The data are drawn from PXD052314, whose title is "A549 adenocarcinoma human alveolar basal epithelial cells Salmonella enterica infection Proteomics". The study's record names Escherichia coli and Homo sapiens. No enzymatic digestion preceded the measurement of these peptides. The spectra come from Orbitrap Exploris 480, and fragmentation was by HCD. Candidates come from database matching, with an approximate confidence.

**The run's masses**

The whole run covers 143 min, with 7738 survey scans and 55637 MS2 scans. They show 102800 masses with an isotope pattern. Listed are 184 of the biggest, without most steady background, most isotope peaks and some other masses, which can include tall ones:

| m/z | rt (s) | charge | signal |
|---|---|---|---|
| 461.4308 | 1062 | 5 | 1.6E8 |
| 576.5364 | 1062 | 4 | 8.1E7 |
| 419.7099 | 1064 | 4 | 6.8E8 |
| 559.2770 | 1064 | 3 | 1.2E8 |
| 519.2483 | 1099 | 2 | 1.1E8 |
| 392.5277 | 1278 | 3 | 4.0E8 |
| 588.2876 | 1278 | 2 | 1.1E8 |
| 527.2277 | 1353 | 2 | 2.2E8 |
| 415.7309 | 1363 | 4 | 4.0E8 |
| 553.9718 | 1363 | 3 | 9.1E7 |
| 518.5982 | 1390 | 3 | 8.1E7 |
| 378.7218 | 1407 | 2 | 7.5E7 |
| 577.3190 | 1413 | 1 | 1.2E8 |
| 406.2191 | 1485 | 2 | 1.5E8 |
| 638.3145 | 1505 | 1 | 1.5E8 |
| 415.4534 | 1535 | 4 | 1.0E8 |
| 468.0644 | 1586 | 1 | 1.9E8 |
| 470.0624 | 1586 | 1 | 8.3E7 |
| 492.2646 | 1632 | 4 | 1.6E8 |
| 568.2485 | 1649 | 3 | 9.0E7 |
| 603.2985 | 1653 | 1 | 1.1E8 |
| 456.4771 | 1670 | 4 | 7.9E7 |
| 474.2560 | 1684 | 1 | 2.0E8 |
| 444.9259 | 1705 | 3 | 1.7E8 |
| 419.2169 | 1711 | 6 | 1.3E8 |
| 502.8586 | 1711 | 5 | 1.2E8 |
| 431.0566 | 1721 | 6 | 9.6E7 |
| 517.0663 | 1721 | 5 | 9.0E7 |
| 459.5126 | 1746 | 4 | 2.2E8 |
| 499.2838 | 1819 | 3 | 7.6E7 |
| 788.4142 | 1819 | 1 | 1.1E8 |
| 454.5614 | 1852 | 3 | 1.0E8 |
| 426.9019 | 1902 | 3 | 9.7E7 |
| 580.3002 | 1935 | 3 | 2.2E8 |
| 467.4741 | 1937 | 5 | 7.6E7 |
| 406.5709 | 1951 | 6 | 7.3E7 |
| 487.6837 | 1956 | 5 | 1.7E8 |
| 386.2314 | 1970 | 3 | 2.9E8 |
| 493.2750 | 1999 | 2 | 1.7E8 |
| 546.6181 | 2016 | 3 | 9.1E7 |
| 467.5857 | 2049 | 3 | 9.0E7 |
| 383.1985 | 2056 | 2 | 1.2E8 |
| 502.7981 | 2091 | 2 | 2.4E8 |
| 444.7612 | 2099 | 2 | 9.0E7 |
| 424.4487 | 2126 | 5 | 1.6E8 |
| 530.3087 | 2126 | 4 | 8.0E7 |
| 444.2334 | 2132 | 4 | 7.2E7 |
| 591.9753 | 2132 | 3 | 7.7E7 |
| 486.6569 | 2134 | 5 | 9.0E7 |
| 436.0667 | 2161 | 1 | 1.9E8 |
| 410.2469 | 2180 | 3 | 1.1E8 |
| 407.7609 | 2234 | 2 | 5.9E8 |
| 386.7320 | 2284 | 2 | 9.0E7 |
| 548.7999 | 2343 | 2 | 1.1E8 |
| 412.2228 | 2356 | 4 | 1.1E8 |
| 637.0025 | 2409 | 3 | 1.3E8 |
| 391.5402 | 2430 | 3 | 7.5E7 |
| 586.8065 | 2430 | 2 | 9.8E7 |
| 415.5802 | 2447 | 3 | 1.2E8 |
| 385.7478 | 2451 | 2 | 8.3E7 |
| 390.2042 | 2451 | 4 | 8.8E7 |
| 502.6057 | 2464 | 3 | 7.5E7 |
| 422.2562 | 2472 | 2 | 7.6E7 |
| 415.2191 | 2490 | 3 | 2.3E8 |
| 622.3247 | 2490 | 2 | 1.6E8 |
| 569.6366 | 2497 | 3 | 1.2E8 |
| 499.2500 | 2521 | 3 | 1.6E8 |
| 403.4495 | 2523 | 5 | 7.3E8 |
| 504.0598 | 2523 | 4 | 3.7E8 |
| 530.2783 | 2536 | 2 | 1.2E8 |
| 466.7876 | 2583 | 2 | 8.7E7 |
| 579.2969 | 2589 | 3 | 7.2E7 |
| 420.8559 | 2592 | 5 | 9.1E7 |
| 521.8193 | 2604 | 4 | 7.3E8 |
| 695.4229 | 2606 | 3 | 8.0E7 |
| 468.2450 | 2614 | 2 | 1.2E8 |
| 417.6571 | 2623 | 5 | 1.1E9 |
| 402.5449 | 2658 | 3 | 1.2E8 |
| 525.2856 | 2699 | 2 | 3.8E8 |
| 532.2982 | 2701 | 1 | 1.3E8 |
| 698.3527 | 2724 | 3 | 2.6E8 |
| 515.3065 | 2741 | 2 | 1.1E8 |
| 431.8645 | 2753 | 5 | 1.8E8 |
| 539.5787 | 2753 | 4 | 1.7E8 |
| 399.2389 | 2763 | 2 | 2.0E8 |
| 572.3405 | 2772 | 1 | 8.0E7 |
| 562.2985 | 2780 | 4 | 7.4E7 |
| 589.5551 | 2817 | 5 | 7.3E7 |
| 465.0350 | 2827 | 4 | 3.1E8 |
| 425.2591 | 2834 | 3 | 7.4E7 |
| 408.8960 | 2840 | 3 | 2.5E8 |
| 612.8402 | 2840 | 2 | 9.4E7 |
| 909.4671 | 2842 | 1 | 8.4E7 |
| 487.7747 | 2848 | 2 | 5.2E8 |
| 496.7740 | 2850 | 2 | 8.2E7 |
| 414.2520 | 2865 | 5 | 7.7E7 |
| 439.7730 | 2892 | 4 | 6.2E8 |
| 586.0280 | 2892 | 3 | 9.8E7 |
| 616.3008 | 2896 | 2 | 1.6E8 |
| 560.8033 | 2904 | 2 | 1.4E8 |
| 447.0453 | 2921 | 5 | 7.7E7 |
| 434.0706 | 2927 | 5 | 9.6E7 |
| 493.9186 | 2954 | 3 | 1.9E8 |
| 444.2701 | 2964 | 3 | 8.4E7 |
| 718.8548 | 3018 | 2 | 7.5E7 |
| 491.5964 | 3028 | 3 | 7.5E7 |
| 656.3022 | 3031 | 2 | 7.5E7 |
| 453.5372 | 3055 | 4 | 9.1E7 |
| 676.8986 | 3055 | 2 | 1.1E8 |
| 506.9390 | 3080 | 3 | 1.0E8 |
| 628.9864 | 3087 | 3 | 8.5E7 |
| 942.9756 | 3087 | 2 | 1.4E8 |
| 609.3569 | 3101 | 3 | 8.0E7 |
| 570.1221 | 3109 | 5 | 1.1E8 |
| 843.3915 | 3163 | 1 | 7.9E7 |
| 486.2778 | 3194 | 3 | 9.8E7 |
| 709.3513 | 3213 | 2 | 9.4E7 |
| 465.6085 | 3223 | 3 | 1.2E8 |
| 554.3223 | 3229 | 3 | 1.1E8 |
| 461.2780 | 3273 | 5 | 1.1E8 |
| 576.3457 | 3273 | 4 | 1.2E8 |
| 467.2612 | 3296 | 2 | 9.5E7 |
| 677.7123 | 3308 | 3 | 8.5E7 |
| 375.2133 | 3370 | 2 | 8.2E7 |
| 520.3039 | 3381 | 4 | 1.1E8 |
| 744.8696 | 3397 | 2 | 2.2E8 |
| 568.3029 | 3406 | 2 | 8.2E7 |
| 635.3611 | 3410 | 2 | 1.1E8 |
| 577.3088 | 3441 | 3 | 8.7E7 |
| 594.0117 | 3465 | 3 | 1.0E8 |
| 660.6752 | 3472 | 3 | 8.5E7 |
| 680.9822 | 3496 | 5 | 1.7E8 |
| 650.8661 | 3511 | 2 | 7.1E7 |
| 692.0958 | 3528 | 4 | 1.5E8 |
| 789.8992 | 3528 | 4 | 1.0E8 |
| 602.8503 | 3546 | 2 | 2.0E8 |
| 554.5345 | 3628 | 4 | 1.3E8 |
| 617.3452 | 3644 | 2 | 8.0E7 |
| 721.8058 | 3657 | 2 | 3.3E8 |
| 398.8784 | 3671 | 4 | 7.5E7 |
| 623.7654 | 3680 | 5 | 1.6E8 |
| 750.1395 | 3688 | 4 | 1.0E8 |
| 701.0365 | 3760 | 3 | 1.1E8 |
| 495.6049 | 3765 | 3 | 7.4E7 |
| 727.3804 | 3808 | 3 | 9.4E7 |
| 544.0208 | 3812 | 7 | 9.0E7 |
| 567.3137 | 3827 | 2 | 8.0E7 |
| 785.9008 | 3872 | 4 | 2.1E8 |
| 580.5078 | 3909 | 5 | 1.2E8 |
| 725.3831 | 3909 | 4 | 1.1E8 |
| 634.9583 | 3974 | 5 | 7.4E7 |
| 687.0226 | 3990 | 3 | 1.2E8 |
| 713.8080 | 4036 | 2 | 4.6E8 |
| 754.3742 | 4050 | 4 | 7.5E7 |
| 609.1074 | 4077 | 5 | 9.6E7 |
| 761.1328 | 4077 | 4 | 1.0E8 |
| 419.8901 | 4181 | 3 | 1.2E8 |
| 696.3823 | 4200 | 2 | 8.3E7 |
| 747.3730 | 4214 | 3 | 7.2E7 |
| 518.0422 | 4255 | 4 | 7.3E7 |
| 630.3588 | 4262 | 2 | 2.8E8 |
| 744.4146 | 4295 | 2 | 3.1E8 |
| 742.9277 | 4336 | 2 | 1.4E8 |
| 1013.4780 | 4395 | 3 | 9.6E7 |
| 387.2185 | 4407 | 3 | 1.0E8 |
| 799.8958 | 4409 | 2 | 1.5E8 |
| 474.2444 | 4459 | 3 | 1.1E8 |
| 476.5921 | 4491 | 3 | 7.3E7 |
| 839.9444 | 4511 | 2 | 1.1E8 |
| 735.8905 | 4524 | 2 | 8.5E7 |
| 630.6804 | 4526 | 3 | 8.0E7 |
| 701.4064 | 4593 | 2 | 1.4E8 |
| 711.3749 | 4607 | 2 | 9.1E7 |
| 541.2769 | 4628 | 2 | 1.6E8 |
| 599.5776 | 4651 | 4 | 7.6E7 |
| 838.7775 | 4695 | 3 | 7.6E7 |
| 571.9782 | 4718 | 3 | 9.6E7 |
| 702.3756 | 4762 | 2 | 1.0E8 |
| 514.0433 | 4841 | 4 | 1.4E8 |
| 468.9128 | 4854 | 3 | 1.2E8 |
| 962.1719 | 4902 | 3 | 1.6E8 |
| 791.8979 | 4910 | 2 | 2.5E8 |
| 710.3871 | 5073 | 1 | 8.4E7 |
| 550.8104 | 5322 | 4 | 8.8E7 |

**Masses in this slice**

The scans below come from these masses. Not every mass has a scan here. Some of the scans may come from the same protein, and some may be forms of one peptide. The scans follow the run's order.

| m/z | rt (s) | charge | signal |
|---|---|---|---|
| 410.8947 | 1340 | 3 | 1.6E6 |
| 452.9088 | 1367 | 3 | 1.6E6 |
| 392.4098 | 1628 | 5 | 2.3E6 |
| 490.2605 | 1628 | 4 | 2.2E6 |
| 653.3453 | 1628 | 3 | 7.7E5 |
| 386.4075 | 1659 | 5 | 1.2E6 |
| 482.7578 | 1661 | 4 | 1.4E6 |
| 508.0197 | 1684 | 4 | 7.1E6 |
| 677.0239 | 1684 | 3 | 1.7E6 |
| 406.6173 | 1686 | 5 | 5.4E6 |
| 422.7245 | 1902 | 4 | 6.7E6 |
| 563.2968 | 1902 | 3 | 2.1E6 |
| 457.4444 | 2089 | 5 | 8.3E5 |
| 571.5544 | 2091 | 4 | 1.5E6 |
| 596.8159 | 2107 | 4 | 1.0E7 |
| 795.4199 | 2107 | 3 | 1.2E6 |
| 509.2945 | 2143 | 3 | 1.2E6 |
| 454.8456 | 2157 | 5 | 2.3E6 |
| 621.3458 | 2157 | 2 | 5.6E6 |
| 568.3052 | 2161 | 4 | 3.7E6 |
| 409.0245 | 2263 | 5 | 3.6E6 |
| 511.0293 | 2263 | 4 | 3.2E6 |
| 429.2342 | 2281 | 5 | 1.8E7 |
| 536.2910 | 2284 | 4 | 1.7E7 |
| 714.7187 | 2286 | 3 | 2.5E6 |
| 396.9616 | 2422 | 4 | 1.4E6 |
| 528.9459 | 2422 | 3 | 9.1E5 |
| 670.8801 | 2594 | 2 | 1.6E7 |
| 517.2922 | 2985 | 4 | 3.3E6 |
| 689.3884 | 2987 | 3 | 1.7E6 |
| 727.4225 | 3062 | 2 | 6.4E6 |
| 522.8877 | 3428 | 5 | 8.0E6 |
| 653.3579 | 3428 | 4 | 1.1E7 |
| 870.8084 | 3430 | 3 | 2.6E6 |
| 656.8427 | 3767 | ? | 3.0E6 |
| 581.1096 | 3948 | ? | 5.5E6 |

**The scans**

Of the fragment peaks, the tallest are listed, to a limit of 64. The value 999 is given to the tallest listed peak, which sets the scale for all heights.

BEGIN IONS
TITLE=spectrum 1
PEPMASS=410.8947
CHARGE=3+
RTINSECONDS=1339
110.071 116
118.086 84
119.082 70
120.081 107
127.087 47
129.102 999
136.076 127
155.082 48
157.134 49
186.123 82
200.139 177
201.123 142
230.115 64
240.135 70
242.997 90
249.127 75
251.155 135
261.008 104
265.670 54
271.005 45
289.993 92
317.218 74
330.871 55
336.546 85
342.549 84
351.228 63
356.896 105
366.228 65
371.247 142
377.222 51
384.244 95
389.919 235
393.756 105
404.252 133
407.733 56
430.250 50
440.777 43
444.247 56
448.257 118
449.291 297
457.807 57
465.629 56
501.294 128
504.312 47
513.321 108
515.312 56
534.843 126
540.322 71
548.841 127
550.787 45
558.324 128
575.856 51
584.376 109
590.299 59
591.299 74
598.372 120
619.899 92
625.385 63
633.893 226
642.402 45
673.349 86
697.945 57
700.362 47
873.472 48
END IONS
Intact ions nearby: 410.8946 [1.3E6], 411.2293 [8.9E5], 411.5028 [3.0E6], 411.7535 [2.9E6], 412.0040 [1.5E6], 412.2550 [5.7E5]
What it could be:
#1 TQKTVDGPSGKL, very likely
Peak identities: {"y5^2": 251.155, "y4": 404.252, "y5": 501.294, "b5": 558.324, "b6": 673.349, "y3": 317.218, "b5-H2O": 540.322, "b2": 230.115, "y9": 873.472}

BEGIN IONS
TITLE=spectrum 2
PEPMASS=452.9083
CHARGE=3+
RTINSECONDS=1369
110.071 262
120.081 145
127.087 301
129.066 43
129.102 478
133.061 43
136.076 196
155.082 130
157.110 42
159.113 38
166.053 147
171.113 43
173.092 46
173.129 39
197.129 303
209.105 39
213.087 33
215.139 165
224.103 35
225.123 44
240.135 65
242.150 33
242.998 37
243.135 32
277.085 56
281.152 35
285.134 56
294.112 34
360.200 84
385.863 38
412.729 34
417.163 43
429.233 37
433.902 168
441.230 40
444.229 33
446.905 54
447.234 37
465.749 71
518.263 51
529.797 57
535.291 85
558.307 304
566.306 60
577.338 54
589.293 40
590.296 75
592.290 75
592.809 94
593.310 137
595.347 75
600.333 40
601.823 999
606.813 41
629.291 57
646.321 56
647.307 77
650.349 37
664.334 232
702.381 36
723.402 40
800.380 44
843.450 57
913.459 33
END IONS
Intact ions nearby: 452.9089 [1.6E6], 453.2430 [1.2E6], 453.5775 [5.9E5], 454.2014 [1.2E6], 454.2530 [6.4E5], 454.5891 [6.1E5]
What it could be:
#1 GPSGKLWRDGRGA, near certain
Peak identities: {"y11^2": 601.823, "y10^2": 558.307, "a2": 127.087, "y12^3": 433.902, "y11-NH3^2": 593.310, "b2": 155.082, "y4": 360.200, "y8^2": 465.749, "y9^2": 529.797, "precursor-H2O^3": 446.905, "y7-NH3": 800.380, "y2-H2O": 129.066, "precursor-NH3^3": 447.234, "y12^2": 650.349, "b3-H2O": 224.103, "y8-NH3": 913.459}

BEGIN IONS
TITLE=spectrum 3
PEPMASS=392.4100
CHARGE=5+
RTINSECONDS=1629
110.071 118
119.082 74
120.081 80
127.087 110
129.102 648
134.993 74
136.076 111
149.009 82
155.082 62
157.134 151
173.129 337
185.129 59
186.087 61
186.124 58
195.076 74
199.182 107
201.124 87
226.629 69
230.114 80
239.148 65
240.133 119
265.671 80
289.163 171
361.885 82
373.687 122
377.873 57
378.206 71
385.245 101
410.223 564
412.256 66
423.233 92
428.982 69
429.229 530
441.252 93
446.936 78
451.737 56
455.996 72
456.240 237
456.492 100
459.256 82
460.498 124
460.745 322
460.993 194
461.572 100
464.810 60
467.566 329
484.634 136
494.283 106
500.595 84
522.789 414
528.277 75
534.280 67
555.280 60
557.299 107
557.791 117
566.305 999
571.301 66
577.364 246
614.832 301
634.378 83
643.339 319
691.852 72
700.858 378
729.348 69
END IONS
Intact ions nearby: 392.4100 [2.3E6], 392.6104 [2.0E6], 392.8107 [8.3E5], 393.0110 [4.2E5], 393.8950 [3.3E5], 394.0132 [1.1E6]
What it could be:
#1 TQKTVDGPSGKLWRDGRG, near certain
Peak identities: {"y10^2": 566.305, "y11^3": 410.223, "y12^3": 429.229, "y9^2": 522.789, "y13^2": 700.858, "internal TV-CO": 173.129, "y13^3": 467.566, "y12^2": 643.339, "y11^2": 614.832, "y3": 289.163, "y6^2": 373.687, "y10-NH3^2": 557.791, "internal GP-CO": 127.087, "b15^3": 557.299, "y8^2": 494.283, "b4-H2O": 441.252, "internal TV": 201.124, "y14^3": 500.595, "b4": 459.256, "b2": 230.114, "y13-H2O^2": 691.852, "y10^3+i": 378.206, "y6-NH3": 729.348, "y15^3": 534.280, "internal LWRD": 571.301, "internal GP": 155.082, "internal GK": 186.124, "y10^3": 377.873}

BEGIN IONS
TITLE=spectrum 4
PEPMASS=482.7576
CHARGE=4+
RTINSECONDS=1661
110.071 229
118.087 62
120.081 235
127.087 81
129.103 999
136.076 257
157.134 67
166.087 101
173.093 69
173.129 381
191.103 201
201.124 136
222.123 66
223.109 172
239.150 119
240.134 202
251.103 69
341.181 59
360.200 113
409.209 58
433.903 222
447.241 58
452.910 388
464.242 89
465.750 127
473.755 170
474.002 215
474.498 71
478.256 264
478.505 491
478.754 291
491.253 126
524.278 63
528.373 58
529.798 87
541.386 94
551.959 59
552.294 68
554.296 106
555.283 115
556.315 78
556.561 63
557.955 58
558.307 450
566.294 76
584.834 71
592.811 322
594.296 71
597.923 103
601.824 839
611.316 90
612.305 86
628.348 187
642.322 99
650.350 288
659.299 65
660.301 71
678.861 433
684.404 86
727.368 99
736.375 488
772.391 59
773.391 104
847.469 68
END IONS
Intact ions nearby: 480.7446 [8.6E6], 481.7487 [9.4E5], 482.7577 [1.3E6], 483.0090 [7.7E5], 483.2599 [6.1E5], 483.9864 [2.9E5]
Compared with scan 2, this peptide measures about 571.30 Da heavier. Recurring here: scan 2's y4, y8^2, y9^2, y10^2, y11^2, y12^2 and y12^3.
What it could be:
#1 QKTVDGPSGKLWRDGRGA, near certain
Peak identities: {"y11^2": 601.824, "precursor-NH3^4": 478.505, "y14^2": 736.375, "y10^2": 558.307, "y13^2": 678.861, "y13^3": 452.910, "internal TV-CO": 173.129, "precursor-NH3^4+i": 478.754, "y12^2": 650.350, "precursor-H2O^4": 478.256, "b2-H2O^2": 120.081, "y12^3": 433.903, "b2-NH3": 240.134, "internal TV": 201.124, "y8^2": 465.750, "y14^3": 491.253, "b2-H2O": 239.150, "b5-NH3": 555.283, "y4": 360.200, "b5-H2O": 554.296, "y14-H2O^2": 727.368, "b6-H2O": 611.316, "y9^2": 529.798, "b6-NH3": 612.305, "b11^2": 556.315, "y15^3": 524.278, "b3-NH3": 341.181, "y16^3": 557.955, "y7^2": 409.209}

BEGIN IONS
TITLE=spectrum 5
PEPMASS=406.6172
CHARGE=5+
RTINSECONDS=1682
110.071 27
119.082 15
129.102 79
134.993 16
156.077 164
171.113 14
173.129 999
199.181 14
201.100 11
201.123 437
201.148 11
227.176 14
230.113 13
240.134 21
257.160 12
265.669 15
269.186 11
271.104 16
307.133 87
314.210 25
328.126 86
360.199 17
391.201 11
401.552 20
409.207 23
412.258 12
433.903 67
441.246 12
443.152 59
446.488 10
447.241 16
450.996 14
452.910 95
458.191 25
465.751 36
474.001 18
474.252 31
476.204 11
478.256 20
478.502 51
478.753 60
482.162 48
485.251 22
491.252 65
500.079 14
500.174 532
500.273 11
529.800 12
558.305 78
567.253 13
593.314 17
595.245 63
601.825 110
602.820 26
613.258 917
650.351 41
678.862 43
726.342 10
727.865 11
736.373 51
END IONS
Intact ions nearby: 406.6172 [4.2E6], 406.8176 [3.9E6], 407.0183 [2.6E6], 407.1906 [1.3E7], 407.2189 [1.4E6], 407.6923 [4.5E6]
Relative to scan 3, this peptide measures about 71.04 Da heavier. Recurring here: that scan's b2. Shifted by that mass, divided by the ion's charge: that scan's y3 to 360.199 (y4 here), y6^2 to 409.207 (y7^2 here), y8^2 to 529.800 (y9^2 here), y9^2 to 558.305 (y10^2 here), y10^2 to 601.825 (y11^2 here).
What it could be:
#1 TQKTVDGPSGKLWRDGRGA, near certain
Peak identities: {"y11^2": 601.825, "y13^3": 452.910, "y10^2": 558.305, "y12^3": 433.903, "y14^3": 491.252, "y14^2": 736.373, "y13^2": 678.862, "y12^2": 650.351, "y8^2": 465.751, "y7^2": 409.207, "y11^3": 401.552, "y4": 360.199, "y11-NH3^2": 593.314, "b2": 230.113, "b4-H2O": 441.246, "y9^2": 529.800, "y14-NH3^2": 727.865}

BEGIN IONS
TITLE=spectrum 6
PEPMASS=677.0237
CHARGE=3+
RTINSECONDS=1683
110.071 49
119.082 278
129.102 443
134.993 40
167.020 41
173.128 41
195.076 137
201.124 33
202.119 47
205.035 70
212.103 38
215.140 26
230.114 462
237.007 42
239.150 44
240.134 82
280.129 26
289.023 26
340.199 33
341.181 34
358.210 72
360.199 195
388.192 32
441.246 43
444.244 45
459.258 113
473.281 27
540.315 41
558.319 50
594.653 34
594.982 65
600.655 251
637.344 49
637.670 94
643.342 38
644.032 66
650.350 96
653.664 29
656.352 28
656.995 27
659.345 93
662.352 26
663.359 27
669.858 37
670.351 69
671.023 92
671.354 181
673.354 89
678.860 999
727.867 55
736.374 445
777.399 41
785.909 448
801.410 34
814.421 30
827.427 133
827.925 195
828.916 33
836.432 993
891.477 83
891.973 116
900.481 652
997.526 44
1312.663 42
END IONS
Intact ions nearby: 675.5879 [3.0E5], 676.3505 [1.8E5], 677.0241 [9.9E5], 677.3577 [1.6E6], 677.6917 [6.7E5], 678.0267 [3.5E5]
Same neutral mass as scan 5, in a different charge state and at about the same time. The peaks in common include that scan's b2, y4, y12^2, y13^2 and y14^2.
What it could be:
#1 TQKTVDGPSGKLWRDGRGA, very likely
Peak identities: {"y13^2": 678.860, "y16^2": 836.432, "y17^2": 900.481, "b2": 230.114, "y15^2": 785.909, "y14^2": 736.374, "y17^3": 600.655, "y16-NH3^2": 827.925, "y4": 360.199, "precursor-NH3^3": 671.354, "b8": 827.427, "y17-NH3^2": 891.973, "b4": 459.258, "y12^2": 650.350, "precursor-H2O^3": 671.023, "b6": 673.354, "y17-H2O^2": 891.477, "b3": 358.210, "y13-NH3^2": 670.351, "y14-NH3^2": 727.867, "a2": 202.119, "internal KTVD": 444.244, "b4-H2O": 441.246, "y15-NH3^2": 777.399, "b5-H2O": 540.315, "internal TV-CO": 173.128, "b2-H2O": 212.103, "y18^3": 643.342, "y13-H2O^2": 669.858, "b3-NH3": 341.181, "internal TV": 201.124, "b3-H2O": 340.199}

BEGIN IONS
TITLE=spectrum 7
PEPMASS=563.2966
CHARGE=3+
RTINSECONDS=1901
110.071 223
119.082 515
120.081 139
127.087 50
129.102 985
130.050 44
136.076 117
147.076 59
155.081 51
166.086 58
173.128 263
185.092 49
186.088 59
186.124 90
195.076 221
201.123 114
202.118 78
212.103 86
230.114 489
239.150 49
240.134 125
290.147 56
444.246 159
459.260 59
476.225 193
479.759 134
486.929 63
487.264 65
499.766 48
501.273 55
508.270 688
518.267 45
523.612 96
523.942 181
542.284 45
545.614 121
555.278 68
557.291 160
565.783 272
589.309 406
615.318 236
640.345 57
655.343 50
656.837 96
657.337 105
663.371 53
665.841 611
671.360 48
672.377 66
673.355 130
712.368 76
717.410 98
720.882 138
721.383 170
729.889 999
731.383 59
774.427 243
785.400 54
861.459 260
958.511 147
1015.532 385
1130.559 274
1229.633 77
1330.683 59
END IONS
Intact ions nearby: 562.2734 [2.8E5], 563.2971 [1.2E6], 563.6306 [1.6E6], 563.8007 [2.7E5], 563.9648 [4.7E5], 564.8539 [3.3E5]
Compared with scan 3, the neutral mass is about 270.15 Da lighter. The peaks in common include scan 3's b2 and b4. Shifted by that mass, divided by the ion's charge: scan 3's y11^2 to 479.759 (y8^2 here), y12^2 to 508.270 (y9^2 here), y13^2 to 565.783 (y10^2 here).
What it could be:
#1 TQKTVDGPSGKLWRD, near certain
Peak identities: {"y13^2": 729.889, "y9^2": 508.270, "y12^2": 665.841, "b2": 230.114, "y4": 589.309, "y9": 1015.532, "y10": 1130.559, "y10^2": 565.783, "internal TV-CO": 173.128, "y7": 861.459, "y6": 774.427, "y11^2": 615.318, "y3": 476.225, "y13-NH3^2": 721.383, "precursor-H2O^3": 557.291, "internal KTVD": 444.246, "y8": 958.511, "y13-H2O^2": 720.882, "y8^2": 479.759, "b6": 673.355, "internal TV": 201.123, "y12-H2O^2+i": 657.337, "y5": 717.410, "y12-H2O^2": 656.837, "internal GK": 186.124, "b2-H2O": 212.103, "a2": 202.118, "y11": 1229.633, "b7-H2O": 712.368, "y13^3+i": 487.264, "y13^3": 486.929, "b4": 459.260, "y12": 1330.683, "y2": 290.147, "y14-NH3^2": 785.400, "internal GP": 155.081, "b6-H2O": 655.343, "internal GP-CO": 127.087, "internal PS": 185.092}

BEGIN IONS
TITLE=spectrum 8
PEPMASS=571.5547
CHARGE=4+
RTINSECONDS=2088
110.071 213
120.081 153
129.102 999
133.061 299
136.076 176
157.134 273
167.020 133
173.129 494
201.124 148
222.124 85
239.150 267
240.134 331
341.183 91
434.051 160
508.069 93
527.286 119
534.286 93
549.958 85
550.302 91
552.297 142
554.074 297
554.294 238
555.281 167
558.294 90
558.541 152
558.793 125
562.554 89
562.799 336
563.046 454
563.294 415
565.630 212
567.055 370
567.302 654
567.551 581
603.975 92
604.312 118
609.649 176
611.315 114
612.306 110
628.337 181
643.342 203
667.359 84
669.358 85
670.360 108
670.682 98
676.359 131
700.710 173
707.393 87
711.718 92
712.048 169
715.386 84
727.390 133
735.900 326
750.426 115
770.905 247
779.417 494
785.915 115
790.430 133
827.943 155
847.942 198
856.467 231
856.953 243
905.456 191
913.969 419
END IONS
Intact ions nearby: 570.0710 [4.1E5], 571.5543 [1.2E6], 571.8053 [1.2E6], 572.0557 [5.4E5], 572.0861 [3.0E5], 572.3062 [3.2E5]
Compared with scan 4, the neutral mass is about 355.19 Da heavier. Moved by the same mass, divided by the ion's charge: scan 4's y4 to 715.386 (y7 here), y8^2 to 643.342 (y11^2 here), y9^2 to 707.393 (y12^2 here), y10^2 to 735.900 (y13^2 here), y11^2 to 779.417 (y14^2 here).
What it could be:
#1 QKTVDGPSGKLWRDGRGALQN, near certain
Peak identities: {"precursor-NH3^4": 567.302, "precursor-NH3^4+i": 567.551, "internal TV-CO": 173.129, "y14^2": 779.417, "y17^2": 913.969, "precursor-H2O^4": 567.055, "b2-NH3": 240.134, "y13^2": 735.900, "y1": 133.061, "b2-H2O": 239.150, "y14-NH3^2": 770.905, "b5-H2O": 554.294, "y11^2": 643.342, "y16-NH3^2": 847.942, "y17-NH3^2": 905.456, "y17^3": 609.649, "b5-NH3": 555.281, "y15^2": 827.943, "b2-H2O^2": 120.081, "internal TV": 201.124, "y15^3": 552.297, "y19^3": 676.359, "b6-H2O": 611.315, "b6-NH3": 612.306, "b3-NH3": 341.183, "y12^2": 707.393, "y7": 715.386}

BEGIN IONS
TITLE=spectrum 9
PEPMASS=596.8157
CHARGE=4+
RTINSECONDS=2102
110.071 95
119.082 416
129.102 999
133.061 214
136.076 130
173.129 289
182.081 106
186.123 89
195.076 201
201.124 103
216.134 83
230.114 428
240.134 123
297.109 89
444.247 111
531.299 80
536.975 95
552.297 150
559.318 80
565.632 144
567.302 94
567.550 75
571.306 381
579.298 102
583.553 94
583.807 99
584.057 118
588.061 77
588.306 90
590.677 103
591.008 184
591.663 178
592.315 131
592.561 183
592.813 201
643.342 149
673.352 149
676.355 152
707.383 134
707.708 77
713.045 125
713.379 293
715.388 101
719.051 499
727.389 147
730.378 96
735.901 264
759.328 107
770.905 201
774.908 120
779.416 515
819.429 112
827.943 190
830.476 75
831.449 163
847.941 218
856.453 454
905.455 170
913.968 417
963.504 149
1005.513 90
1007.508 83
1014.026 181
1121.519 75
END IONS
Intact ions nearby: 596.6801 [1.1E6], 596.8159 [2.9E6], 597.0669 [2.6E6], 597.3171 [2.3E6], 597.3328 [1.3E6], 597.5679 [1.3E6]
Relative to scan 8, this peptide measures about 101.04 Da heavier. The peaks in common include scan 8's y7, y11^2, y13^2, y14^2, y15^2, y15^3, y17^2 and y19^3.
What it could be:
#1 TQKTVDGPSGKLWRDGRGALQN, near certain
Peak identities: {"y14^2": 779.416, "y20^3": 719.051, "y16^2": 856.453, "b2": 230.114, "y17^2": 913.968, "y16^3": 571.306, "internal TV-CO": 173.129, "y13^2": 735.901, "y16-NH3^2": 847.941, "y1": 133.061, "precursor-NH3^4+i": 592.813, "y14-NH3^2": 770.905, "y15^2": 827.943, "precursor-NH3^4": 592.561, "y19^2": 1014.026, "y17-NH3^2": 905.455, "y19^3": 676.355, "y15^3": 552.297, "y11^2": 643.342, "y18^2": 963.504, "b6": 673.352, "y13-NH3^2": 727.389, "precursor-H2O^4": 592.315, "y15-NH3^2": 819.429, "internal KTVD": 444.247, "internal TV": 201.124, "y7": 715.388, "b7": 730.378, "y19-NH3^2": 1005.513, "internal GK": 186.123}

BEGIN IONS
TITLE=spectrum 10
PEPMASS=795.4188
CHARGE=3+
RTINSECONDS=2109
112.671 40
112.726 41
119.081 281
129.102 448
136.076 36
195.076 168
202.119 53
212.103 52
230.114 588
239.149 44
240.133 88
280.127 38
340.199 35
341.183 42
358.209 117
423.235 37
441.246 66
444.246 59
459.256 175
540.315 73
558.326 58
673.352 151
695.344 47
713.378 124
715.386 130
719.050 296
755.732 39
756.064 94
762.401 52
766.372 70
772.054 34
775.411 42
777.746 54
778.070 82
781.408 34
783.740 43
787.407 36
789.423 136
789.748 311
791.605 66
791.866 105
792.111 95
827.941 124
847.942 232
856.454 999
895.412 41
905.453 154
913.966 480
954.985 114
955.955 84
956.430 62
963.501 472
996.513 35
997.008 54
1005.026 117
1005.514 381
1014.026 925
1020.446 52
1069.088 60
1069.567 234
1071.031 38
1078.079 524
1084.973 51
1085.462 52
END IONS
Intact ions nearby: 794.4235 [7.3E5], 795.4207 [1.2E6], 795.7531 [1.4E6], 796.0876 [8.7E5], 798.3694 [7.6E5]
Same neutral mass as scan 9, at another charge and at about the same time. The peaks in common include that scan's b6, y7, y15^2, y16^2, y17^2, y18^2, y19^2 and y20^3.
What it could be:
#1 TQKTVDGPSGKLWRDGRGALQN, very likely
Peak identities: {"y16^2": 856.454, "y19^2": 1014.026, "b2": 230.114, "y20^2": 1078.079, "y17^2": 913.966, "y18^2": 963.501, "y19-NH3^2": 1005.514, "precursor-NH3^3": 789.748, "y20^3": 719.050, "y20-NH3^2": 1069.567, "y16-NH3^2": 847.942, "b4": 459.256, "y17-NH3^2": 905.453, "b6": 673.352, "precursor-H2O^3": 789.423, "y7": 715.386, "y15^2": 827.941, "b3": 358.209, "y19-H2O^2": 1005.026, "y18-NH3^2": 954.985, "b5-H2O": 540.315, "b4-H2O": 441.246, "internal KTVD": 444.246, "b5": 558.326, "a2": 202.119, "b2-H2O": 212.103, "b3-NH3": 341.183, "b3-H2O": 340.199}

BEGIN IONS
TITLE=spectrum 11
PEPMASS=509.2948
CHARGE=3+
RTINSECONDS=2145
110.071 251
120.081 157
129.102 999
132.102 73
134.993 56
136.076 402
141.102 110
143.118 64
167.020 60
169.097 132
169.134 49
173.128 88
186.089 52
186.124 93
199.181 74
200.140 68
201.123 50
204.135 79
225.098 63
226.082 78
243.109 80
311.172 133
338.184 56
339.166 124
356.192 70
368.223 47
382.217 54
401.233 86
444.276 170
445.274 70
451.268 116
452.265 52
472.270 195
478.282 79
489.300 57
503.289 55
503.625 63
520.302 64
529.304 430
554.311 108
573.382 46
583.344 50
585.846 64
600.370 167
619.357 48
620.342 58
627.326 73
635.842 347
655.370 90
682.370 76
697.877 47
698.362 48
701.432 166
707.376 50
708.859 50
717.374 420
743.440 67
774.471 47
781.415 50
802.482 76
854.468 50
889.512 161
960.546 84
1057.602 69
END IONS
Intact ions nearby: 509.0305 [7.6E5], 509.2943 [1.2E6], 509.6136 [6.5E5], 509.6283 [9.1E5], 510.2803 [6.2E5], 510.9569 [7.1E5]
What it could be:
#1 QNIIPASTGAAKAVGK, near certain
Peak identities: {"y1-H2O": 129.102, "y12^2": 529.304, "y8": 701.432, "y10": 889.512, "b3-NH3": 339.166, "b4-H2O": 451.268, "y2-H2O": 186.124, "y11": 960.546, "b2": 243.109, "y2": 204.135, "b2-NH3": 226.082, "y9": 802.482, "b3": 356.192, "y12": 1057.602, "y13^2": 585.846, "y12-H2O^2": 520.302, "b2-H2O": 225.098, "precursor-H2O^3+i": 503.625, "b6-NH3": 620.342, "b3-H2O": 338.184, "precursor-H2O^3": 503.289, "b7-NH3": 707.376, "b6-H2O": 619.357}

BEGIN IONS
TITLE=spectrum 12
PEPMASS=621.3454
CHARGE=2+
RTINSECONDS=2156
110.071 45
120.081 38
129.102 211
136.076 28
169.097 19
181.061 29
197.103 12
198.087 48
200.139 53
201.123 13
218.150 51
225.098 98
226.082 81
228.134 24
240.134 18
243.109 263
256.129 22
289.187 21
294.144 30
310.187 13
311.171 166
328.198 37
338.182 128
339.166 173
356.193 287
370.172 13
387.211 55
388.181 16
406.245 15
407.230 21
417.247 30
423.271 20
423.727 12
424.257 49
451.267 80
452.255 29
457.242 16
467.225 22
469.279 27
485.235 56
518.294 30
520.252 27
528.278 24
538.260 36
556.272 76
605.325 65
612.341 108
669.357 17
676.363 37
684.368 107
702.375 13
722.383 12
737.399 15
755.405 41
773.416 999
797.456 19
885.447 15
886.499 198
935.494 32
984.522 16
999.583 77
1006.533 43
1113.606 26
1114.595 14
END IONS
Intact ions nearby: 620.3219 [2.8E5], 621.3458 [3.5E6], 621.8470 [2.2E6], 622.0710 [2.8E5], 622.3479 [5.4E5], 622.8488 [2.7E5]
Against scan 11, the neutral mass is about 284.19 Da lighter. The peaks in common include scan 11's b2 and b3. Shifted by that mass: scan 11's y8 to 417.247 (y5 here), y9 to 518.294 (y6 here), y10 to 605.325 (y7 here), y11 to 676.363 (y8 here), y12 to 773.416 (y9 here).
What it could be:
#1 QNIIPASTGAAKA, near certain
Peak identities: {"y9": 773.416, "b3": 356.193, "b2": 243.109, "y10": 886.499, "b3-NH3": 339.166, "b3-H2O": 338.182, "precursor-H2O^2": 612.341, "b2-H2O": 225.098, "b2-NH3": 226.082, "b4-H2O": 451.267, "y11": 999.583, "y7": 605.325, "internal PASTGA": 485.235, "y9^2": 387.211, "y2-H2O": 200.139, "y2": 218.150, "b11-H2O": 1006.533, "y9-H2O": 755.405, "y8": 676.363, "a3": 328.198, "b10-H2O": 935.494, "y5": 417.247, "y6": 518.294, "b4-NH3": 452.255, "b4": 469.279, "internal NI": 228.134, "internal PAS": 256.129, "y3": 289.187, "internal PA": 169.097, "y2-NH3": 201.123}

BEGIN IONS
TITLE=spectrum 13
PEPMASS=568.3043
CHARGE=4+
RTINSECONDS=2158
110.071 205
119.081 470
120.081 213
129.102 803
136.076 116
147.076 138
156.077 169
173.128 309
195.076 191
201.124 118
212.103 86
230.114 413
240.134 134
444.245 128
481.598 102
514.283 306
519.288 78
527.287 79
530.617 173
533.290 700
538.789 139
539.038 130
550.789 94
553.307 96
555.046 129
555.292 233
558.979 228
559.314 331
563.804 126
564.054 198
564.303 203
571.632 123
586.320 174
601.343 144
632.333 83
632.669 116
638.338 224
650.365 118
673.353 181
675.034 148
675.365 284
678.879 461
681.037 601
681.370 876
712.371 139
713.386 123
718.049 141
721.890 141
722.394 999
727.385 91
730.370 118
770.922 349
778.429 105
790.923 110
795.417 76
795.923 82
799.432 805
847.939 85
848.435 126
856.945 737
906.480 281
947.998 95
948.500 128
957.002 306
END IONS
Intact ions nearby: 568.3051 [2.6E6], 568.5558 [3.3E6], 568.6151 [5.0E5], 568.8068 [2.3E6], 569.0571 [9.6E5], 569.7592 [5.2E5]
Compared with scan 9, this peptide measures about 114.05 Da lighter. Shared peaks include that scan's b2, b6 and b7. Moved by the same mass, divided by the ion's charge: that scan's y7 to 601.343 (y6 here), y11^2 to 586.320 (y10^2 here), y13^2 to 678.879 (y12^2 here), y14^2 to 722.394 (y13^2 here), y15^2 to 770.922 (y14^2 here).
What it could be:
#1 TQKTVDGPSGKLWRDGRGALQ, near certain
Peak identities: {"y13^2": 722.394, "y19^3+i": 681.370, "y15^2": 799.432, "y16^2": 856.945, "y15^3": 533.290, "y19^3": 681.037, "y12^2": 678.879, "b2": 230.114, "y14^2": 770.922, "internal TV-CO": 173.128, "y14^3": 514.283, "y18^2": 957.002, "y17^2": 906.480, "y18^3": 638.338, "precursor-NH3^4+i": 564.303, "precursor-NH3^4": 564.054, "b6": 673.353, "y10^2": 586.320, "y6": 601.343, "y1": 147.076, "internal KTVD": 444.245, "y18-H2O^2+i": 948.500, "y16-NH3^2": 848.435, "precursor-H2O^4": 563.804, "y16^3": 571.632, "y13-H2O^2": 713.386, "internal TV": 201.124, "y11^2": 650.365, "b7": 730.370, "y15-NH3^2": 790.923, "y18-H2O^2": 947.998, "b2-H2O": 212.103, "y16-H2O^2": 847.939}

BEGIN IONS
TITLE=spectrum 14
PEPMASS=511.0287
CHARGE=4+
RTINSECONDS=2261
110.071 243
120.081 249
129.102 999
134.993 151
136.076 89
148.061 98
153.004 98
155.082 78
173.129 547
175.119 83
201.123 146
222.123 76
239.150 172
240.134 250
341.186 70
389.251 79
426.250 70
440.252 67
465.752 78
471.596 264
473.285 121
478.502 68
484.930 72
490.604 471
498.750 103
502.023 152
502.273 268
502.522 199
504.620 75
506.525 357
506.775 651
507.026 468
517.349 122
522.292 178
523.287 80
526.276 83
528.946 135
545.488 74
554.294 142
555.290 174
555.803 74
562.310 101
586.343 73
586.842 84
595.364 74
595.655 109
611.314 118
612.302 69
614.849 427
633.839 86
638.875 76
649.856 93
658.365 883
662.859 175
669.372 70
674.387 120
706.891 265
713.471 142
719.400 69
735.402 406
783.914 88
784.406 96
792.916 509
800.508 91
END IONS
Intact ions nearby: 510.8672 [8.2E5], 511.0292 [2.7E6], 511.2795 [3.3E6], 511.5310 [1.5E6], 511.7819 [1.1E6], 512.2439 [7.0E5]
Compared with scan 4, this peptide measures about 113.08 Da heavier. Shifted by that mass, divided by the ion's charge: scan 4's y4 to 473.285 (y5 here), y7^2 to 465.752 (y8^2 here), y8^2 to 522.292 (y9^2 here), y9^2 to 586.343 (y10^2 here), y10^2 to 614.849 (y11^2 here).
What it could be:
#1 QKTVDGPSGKLWRDGRGAL, near certain
Peak identities: {"y12^2": 658.365, "precursor-NH3^4": 506.775, "internal TV-CO": 173.129, "y15^2": 792.916, "y14^3": 490.604, "precursor-NH3^4+i": 507.026, "y11^2": 614.849, "y14^2": 735.402, "precursor-H2O^4": 506.525, "y13^2": 706.891, "y13^3": 471.596, "b2-NH3": 240.134, "b2-H2O^2": 120.081, "y9^2": 522.292, "b2-H2O": 239.150, "internal TV": 201.123, "b5-H2O": 554.294, "y15^3": 528.946, "y5": 473.285, "b6-H2O": 611.314, "y17^3": 595.655, "y15-NH3^2": 784.406, "y12-NH3^2": 649.856, "y15-H2O^2": 783.914, "y10^2+i": 586.842, "internal GP": 155.082, "y8^2": 465.752, "y10^2": 586.343, "b3-NH3": 341.186, "internal PSGKLW": 669.372, "b6-NH3": 612.302, "b4-NH3": 440.252}

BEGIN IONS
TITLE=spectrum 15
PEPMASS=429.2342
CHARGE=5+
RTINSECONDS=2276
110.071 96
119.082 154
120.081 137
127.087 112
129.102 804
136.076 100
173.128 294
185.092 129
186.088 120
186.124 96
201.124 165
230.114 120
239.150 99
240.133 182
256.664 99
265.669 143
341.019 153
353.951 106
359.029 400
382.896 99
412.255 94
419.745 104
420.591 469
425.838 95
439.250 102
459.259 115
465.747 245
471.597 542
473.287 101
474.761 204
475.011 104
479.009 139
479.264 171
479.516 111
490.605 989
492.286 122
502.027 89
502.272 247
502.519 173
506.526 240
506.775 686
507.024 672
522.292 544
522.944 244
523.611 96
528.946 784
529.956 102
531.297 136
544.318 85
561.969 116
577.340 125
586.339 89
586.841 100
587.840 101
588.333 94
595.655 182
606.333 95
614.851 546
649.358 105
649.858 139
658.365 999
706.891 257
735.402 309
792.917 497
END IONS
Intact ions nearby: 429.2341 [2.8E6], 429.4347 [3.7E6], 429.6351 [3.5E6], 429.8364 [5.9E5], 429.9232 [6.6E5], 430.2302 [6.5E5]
Against scan 14, the neutral mass is about 101.05 Da heavier. Recurring here: that scan's y12^2, y13^2, y13^3, y14^2, y14^3, y15^2, y15^3 and y17^3.
What it could be:
#1 TQKTVDGPSGKLWRDGRGAL, near certain
Peak identities: {"y12^2": 658.365, "y14^3": 490.605, "y15^3": 528.946, "y11^2": 614.851, "y9^2": 522.292, "y13^3": 471.597, "y15^2": 792.917, "y14^2": 735.402, "internal TV-CO": 173.128, "y13^2": 706.891, "y8^2": 465.747, "y17^3": 595.655, "internal TV": 201.124, "y12-NH3^2": 649.858, "internal PS": 185.092, "y10-H2O^2": 577.340, "b2": 230.114, "y16^3": 561.969, "b4": 459.259, "y12-H2O^2": 649.358, "y12^3": 439.250, "y5": 473.287, "y10^2+i": 586.841, "internal GK": 186.124, "y11-NH3^2": 606.333, "y10^2": 586.339}

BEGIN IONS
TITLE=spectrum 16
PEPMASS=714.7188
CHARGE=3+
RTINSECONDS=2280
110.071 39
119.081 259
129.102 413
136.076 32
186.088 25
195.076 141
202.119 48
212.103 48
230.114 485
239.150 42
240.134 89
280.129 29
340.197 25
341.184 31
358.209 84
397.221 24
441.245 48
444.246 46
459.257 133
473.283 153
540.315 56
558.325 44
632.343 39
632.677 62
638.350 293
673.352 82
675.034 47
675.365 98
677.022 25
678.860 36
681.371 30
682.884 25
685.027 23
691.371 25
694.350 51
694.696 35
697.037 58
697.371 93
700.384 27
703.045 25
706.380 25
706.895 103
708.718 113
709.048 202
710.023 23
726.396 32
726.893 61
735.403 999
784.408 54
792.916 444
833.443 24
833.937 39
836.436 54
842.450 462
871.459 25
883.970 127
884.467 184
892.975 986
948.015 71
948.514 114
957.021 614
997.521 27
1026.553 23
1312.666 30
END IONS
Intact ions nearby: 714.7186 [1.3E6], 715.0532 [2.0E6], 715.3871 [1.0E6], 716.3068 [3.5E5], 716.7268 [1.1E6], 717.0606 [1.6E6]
The same neutral mass as scan 15, at another charge and at about the same time. Shared peaks include scan 15's b2, b4, y5, y13^2, y14^2 and y15^2.
What it could be:
#1 TQKTVDGPSGKLWRDGRGAL, very likely
Peak identities: {"y14^2": 735.403, "y17^2": 892.975, "y18^2": 957.021, "b2": 230.114, "y16^2": 842.450, "y15^2": 792.916, "y18^3": 638.350, "precursor-NH3^3": 709.048, "y17-NH3^2": 884.467, "y5": 473.283, "b4": 459.257, "y17-H2O^2": 883.970, "y18-NH3^2": 948.514, "precursor-H2O^3": 708.718, "y13^2": 706.895, "b3": 358.209, "b6": 673.352, "y18-H2O^2": 948.015, "y14-NH3^2": 726.893, "b5-H2O": 540.315, "y15-NH3^2": 784.408, "a2": 202.119, "b2-H2O": 212.103, "b4-H2O": 441.245, "internal KTVD": 444.246, "b5": 558.325, "y16-NH3^2": 833.937, "y7-H2O": 726.396, "b3-NH3": 341.184, "b19-NH3^2": 997.521, "b3-H2O": 340.197, "y16-H2O^2": 833.443, "y9-NH3": 1026.553}

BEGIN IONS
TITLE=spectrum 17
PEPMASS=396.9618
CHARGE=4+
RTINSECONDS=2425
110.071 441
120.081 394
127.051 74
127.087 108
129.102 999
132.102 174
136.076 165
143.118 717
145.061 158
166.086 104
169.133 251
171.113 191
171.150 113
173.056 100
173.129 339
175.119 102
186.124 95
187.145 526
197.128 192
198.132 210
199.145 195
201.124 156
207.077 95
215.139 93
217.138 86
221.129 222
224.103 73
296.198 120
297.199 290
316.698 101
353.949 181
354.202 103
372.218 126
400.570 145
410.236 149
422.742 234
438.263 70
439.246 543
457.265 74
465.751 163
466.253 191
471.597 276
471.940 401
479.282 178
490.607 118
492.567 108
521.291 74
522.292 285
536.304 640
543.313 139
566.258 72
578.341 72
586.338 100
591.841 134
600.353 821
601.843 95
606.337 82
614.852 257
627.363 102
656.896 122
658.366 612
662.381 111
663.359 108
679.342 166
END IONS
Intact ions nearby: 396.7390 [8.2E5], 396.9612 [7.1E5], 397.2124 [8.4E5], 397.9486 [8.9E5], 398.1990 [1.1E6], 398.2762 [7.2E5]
Relative to scan 14, the neutral mass is about 456.27 Da lighter. Shared peaks include scan 14's y8^2, y9^2, y10^2, y11^2, y12^2, y13^3 and y14^3.
What it could be:
#1 DGPSGKLWRDGRGAL, near certain
Peak identities: {"y12^2": 658.366, "y12^3": 439.246, "y9^2": 522.292, "y13^3": 471.597, "y11^2": 614.852, "y8^2+i": 466.253, "y13^4": 353.949, "y1": 132.102, "y8^2": 465.751, "a2": 145.061, "y11^3": 410.236, "y14^3": 490.607, "y13^4+i": 354.202, "y10^2": 586.338, "b2": 173.056, "y11-NH3^2": 606.337}

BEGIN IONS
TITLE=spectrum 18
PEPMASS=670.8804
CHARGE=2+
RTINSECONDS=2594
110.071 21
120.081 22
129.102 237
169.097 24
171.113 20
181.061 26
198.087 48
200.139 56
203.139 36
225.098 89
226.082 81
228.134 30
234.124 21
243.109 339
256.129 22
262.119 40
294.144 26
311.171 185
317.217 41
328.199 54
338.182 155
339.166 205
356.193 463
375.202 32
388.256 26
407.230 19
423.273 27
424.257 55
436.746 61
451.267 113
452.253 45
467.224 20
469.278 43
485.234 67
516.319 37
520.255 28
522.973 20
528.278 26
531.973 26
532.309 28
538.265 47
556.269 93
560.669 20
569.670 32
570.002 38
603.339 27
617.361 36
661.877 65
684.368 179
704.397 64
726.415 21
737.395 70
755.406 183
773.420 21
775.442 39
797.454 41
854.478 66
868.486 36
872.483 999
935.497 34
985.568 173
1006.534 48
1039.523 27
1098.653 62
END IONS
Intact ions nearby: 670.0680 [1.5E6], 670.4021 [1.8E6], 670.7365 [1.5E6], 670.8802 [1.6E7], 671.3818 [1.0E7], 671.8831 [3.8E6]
Relative to scan 12, the neutral mass is about 99.07 Da heavier. Recurring here: scan 12's b2, b3 and b4. Moved by the same mass: that scan's y2 to 317.217 (y3 here), y3 to 388.256 (y4 here), y5 to 516.319 (y6 here), y6 to 617.361 (y7 here), y7 to 704.397 (y8 here).
What it could be:
#1 QNIIPASTGAAKAV, near certain
Peak identities: {"y10": 872.483, "b3": 356.193, "b2": 243.109, "b3-NH3": 339.166, "y11": 985.568, "b3-H2O": 338.182, "b4-H2O": 451.267, "b2-H2O": 225.098, "b2-NH3": 226.082, "internal PASTGA": 485.234, "y10-H2O": 854.478, "precursor-H2O^2": 661.877, "y8": 704.397, "y12": 1098.653, "y10^2": 436.746, "internal AK": 200.139, "a3": 328.199, "b11-H2O": 1006.534, "b4-NH3": 452.253, "b4": 469.278, "y3": 317.217, "y6": 516.319, "y7": 617.361, "b10-H2O": 935.497, "internal NI": 228.134, "b13-H2O^2": 603.339, "y4": 388.256, "internal PA": 169.097, "internal PAS": 256.129, "y2-H2O": 171.113}

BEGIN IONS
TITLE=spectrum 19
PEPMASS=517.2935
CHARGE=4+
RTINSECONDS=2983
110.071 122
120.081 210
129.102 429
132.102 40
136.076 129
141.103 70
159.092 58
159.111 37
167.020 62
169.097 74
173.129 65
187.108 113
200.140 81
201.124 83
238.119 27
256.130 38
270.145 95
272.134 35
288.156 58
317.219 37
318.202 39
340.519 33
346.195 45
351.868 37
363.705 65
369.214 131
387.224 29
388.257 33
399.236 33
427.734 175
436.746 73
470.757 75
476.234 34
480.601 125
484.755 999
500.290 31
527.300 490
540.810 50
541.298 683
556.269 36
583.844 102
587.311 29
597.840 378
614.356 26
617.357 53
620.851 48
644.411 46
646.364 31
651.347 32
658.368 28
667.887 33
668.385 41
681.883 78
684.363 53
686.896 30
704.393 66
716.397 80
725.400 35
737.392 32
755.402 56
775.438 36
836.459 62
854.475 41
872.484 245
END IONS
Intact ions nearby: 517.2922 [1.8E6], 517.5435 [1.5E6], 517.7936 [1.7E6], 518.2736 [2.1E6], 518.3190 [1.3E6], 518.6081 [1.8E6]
Compared with scan 18, this peptide measures about 725.40 Da heavier. The peaks in common include that scan's y3, y4, y7, y8, y10 and y10^2.
What it could be:
#1 RDGRGALQNIIPASTGAAKAV, near certain
Peak identities: {"b9^2": 484.755, "b10^2": 541.298, "b11^2": 597.840, "y10": 872.484, "b8^2": 427.734, "internal IPAS": 369.214, "internal AK": 200.140, "b14-H2O^2": 716.397, "b13^2": 681.883, "internal PA": 169.097, "y10^2": 436.746, "internal PA-CO": 141.103, "y8": 704.393, "b7^2": 363.705, "b8-H2O": 836.459, "y7": 617.357, "internal PAS": 256.130, "y3": 317.219, "y3^2": 159.111, "y9": 775.438, "b14^2": 725.400, "b2": 272.134, "y4": 388.257, "b12^2": 646.364, "internal PAS-H2O": 238.119}

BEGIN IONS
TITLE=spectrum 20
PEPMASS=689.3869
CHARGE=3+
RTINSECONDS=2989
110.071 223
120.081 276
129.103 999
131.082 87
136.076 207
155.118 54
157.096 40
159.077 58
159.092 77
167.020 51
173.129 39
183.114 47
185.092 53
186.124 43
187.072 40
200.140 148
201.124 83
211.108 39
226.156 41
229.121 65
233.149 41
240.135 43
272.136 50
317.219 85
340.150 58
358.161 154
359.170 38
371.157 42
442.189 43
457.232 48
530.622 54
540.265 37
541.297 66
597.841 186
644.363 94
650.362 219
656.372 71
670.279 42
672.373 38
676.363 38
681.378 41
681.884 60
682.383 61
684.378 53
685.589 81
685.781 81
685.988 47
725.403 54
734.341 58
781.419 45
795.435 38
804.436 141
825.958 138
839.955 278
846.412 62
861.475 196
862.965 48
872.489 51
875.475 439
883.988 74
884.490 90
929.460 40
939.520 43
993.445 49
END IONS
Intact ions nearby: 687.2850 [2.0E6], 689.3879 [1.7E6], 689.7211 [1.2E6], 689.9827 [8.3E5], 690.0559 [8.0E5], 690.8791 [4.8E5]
The same neutral mass as scan 19, at another charge and at about the same time. Shared peaks include that scan's b2, b10^2, b11^2, b13^2, b14^2, y3 and y10.
What it could be:
#1 RDGRGALQNIIPASTGAAKAV, very likely
Peak identities: {"b18^2": 875.475, "b17^2": 839.955, "b11^2": 597.841, "b16^2": 804.436, "y3": 317.219, "b10^2": 541.297, "b13^2+i": 682.383, "b13^2": 681.884, "b14^2": 725.403, "y10": 872.489, "b2": 272.136, "b19^2": 939.520, "b16-H2O^2": 795.435}

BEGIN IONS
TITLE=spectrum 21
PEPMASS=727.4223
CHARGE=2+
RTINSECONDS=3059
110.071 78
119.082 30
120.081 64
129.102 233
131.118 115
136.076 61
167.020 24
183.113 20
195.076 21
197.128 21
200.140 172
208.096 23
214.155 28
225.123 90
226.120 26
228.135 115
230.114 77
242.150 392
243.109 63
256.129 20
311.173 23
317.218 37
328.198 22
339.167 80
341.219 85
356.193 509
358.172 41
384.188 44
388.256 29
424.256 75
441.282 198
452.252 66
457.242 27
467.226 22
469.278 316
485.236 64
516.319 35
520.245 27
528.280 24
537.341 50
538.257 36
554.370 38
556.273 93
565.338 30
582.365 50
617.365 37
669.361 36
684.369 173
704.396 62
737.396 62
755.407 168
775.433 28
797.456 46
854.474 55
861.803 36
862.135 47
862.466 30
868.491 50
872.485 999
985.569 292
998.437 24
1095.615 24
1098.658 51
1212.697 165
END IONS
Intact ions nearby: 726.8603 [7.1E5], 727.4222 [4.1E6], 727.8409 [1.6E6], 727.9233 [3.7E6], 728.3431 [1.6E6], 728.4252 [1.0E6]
Compared with scan 18, this peptide measures about 113.08 Da heavier. The peaks in common include scan 18's y3, y4, y6, y7, y8, y10, y11 and y12. Moved by the same mass: scan 18's b2 to 356.193 (b3 here), b3 to 469.278 (b4 here), b4 to 582.365 (b5 here).
What it could be:
#1 LQNIIPASTGAAKAV, near certain
Peak identities: {"y10": 872.485, "b3": 356.193, "b2": 242.150, "b4": 469.278, "y11": 985.569, "a4": 441.282, "internal AK": 200.140, "y13": 1212.697, "internal NI": 228.135, "b2-NH3": 225.123, "internal NII": 341.219, "b3-NH3": 339.167, "internal TGA": 230.114, "b4-NH3": 452.252, "internal PASTGA": 485.236, "internal QN": 243.109, "y8": 704.396, "y10-H2O": 854.474, "y12": 1098.658, "b5": 582.365, "a5": 554.370, "y3": 317.218, "y7": 617.365, "y6": 516.319, "b5-NH3": 565.338, "y4": 388.256, "y9": 775.433, "a2": 214.155, "a3": 328.198, "internal PAS": 256.129}

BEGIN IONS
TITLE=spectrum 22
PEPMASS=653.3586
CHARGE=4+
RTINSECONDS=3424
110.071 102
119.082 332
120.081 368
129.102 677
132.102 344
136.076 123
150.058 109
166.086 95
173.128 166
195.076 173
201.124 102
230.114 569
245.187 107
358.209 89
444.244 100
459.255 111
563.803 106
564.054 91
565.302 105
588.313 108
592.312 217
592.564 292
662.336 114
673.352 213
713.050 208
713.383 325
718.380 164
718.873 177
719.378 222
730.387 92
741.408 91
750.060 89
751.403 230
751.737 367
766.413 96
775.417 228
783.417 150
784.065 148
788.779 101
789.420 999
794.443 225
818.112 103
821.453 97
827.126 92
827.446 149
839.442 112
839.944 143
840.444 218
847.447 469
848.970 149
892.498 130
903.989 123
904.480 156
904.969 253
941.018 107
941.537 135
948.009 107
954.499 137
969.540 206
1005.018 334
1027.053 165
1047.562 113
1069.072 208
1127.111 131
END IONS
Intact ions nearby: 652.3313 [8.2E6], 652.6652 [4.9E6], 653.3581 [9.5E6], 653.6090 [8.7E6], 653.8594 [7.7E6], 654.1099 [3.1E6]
Relative to scan 10, this peptide measures about 226.17 Da heavier. Recurring here: scan 10's b2, b3, b4 and b6. Shifted by that mass, divided by the ion's charge: scan 10's y15^2 to 941.018 (y17^2 here), y16^2 to 969.540 (y18^2 here), y17^2 to 1027.053 (y19^2 here), y19^2 to 1127.111 (y21^2 here), y20^3 to 794.443 (y22^3 here).
What it could be:
#1 TQKTVDGPSGKLWRDGRGALQNII, near certain
Peak identities: {"b22^3": 789.420, "b2": 230.114, "y21^3": 751.737, "y1": 132.102, "b21^3": 751.403, "y22^3": 794.443, "b6": 673.352, "y18^2": 969.540, "y19^2": 1027.053, "y15^2": 848.970, "y21^2": 1127.111, "y16^2": 892.498, "b4": 459.255, "y17^2": 941.018, "y2": 245.187, "internal KTVD": 444.244, "b23^3": 827.126, "b3": 358.209}

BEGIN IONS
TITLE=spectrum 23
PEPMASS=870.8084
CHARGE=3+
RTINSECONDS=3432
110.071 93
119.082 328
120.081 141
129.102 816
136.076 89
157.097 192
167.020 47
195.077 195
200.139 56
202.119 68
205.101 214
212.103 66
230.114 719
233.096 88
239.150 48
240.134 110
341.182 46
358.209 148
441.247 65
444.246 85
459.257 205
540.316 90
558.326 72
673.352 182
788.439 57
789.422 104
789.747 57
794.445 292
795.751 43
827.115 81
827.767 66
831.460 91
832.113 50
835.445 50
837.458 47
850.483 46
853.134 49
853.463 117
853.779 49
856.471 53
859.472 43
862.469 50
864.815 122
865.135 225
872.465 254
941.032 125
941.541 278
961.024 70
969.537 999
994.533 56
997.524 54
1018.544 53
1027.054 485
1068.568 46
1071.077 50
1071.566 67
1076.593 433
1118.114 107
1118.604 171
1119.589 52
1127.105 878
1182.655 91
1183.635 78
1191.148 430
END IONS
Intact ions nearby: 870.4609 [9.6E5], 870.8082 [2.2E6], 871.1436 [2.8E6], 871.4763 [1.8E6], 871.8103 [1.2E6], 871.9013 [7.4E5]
The same neutral mass as scan 22, at another charge and at about the same time. Shared peaks include scan 22's b3, b4, b6, y17^2, y18^2, y19^2, y21^2 and y22^3.
What it could be:
#1 TQKTVDGPSGKLWRDGRGALQNII, very likely
Peak identities: {"y18^2": 969.537, "y21^2": 1127.105, "b2": 230.114, "y19^2": 1027.054, "y20^2": 1076.593, "y22^2": 1191.148, "y22^3": 794.445, "y9": 941.541, "precursor-NH3^3": 865.135, "b4": 459.257, "b6": 673.352, "y21-NH3^2": 1118.604, "b3": 358.209, "y17^2": 941.032, "precursor-H2O^3": 864.815, "y21-H2O^2": 1118.114, "y22-NH3^2": 1182.655, "b5-H2O": 540.316, "internal KTVD": 444.246, "b22^2": 1183.635, "b5": 558.326, "y18-NH3^2": 961.024, "a2": 202.119, "b2-H2O": 212.103, "b4-H2O": 441.247, "b19-NH3^2": 997.524, "y19-NH3^2": 1018.544, "b15^2": 835.445, "b3-NH3": 341.182}

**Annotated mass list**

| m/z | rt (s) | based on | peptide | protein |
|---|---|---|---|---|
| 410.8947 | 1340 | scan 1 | TQKTVDGPSGKL | GAPDH |
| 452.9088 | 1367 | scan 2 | GPSGKLWRDGRGA | GAPDH |
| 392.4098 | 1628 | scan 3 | TQKTVDGPSGKLWRDGRG | GAPDH |
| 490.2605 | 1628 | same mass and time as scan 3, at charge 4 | TQKTVDGPSGKLWRDGRG | GAPDH |
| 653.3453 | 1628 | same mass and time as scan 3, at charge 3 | TQKTVDGPSGKLWRDGRG | GAPDH |
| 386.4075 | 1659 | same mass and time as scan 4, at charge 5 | QKTVDGPSGKLWRDGRGA | GAPDH |
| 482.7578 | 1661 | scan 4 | QKTVDGPSGKLWRDGRGA | GAPDH |
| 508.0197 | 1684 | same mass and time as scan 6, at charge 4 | TQKTVDGPSGKLWRDGRGA | GAPDH |
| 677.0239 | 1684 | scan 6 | TQKTVDGPSGKLWRDGRGA | GAPDH |
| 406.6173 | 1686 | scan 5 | TQKTVDGPSGKLWRDGRGA | GAPDH |
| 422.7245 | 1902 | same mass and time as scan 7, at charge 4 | TQKTVDGPSGKLWRD | GAPDH |
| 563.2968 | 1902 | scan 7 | TQKTVDGPSGKLWRD | GAPDH |
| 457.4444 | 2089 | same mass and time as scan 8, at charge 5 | QKTVDGPSGKLWRDGRGALQN | GAPDH |
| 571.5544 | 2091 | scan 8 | QKTVDGPSGKLWRDGRGALQN | GAPDH |
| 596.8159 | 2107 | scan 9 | TQKTVDGPSGKLWRDGRGALQN | GAPDH |
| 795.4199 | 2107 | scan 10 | TQKTVDGPSGKLWRDGRGALQN | GAPDH |
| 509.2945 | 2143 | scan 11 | QNIIPASTGAAKAVGK | GAPDH |
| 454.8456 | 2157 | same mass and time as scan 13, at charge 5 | TQKTVDGPSGKLWRDGRGALQ | GAPDH |
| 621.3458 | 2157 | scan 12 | QNIIPASTGAAKA | GAPDH (or a close relative) |
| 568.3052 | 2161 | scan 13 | TQKTVDGPSGKLWRDGRGALQ | GAPDH |
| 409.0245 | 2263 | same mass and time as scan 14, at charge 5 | QKTVDGPSGKLWRDGRGAL | GAPDH |
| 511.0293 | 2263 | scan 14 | QKTVDGPSGKLWRDGRGAL | GAPDH |
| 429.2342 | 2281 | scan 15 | TQKTVDGPSGKLWRDGRGAL | GAPDH |
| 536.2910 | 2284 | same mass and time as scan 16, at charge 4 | TQKTVDGPSGKLWRDGRGAL | GAPDH |
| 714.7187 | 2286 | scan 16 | TQKTVDGPSGKLWRDGRGAL | GAPDH |
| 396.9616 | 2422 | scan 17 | DGPSGKLWRDGRGAL | GAPDH |
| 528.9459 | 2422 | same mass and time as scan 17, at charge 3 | DGPSGKLWRDGRGAL | GAPDH |
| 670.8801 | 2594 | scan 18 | QNIIPASTGAAKAV | GAPDH (or a close relative) |
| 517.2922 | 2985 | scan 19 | RDGRGALQNIIPASTGAAKAV | GAPDH |
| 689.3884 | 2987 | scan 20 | RDGRGALQNIIPASTGAAKAV | GAPDH |
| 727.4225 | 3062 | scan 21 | LQNIIPASTGAAKAV | GAPDH |
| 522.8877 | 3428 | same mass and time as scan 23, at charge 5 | TQKTVDGPSGKLWRDGRGALQNII | GAPDH |
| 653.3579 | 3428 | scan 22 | TQKTVDGPSGKLWRDGRGALQNII | GAPDH |
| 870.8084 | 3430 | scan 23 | TQKTVDGPSGKLWRDGRGALQNII | GAPDH |
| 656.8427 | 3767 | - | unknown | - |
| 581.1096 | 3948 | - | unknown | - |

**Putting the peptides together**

- Scans 1, 2, 3, 4, 5, 6, 7, 8, 9, 10, 11, 12, 13, 14, 15, 16, 17, 18, 19, 20, 21, 22 and 23: 18 peptides of Glyceraldehyde-3-phosphate dehydrogenase (GAPDH, P04406). These scans cover residues 184-219 of its 335 residues. 2 of the peptides could also come from a close relative.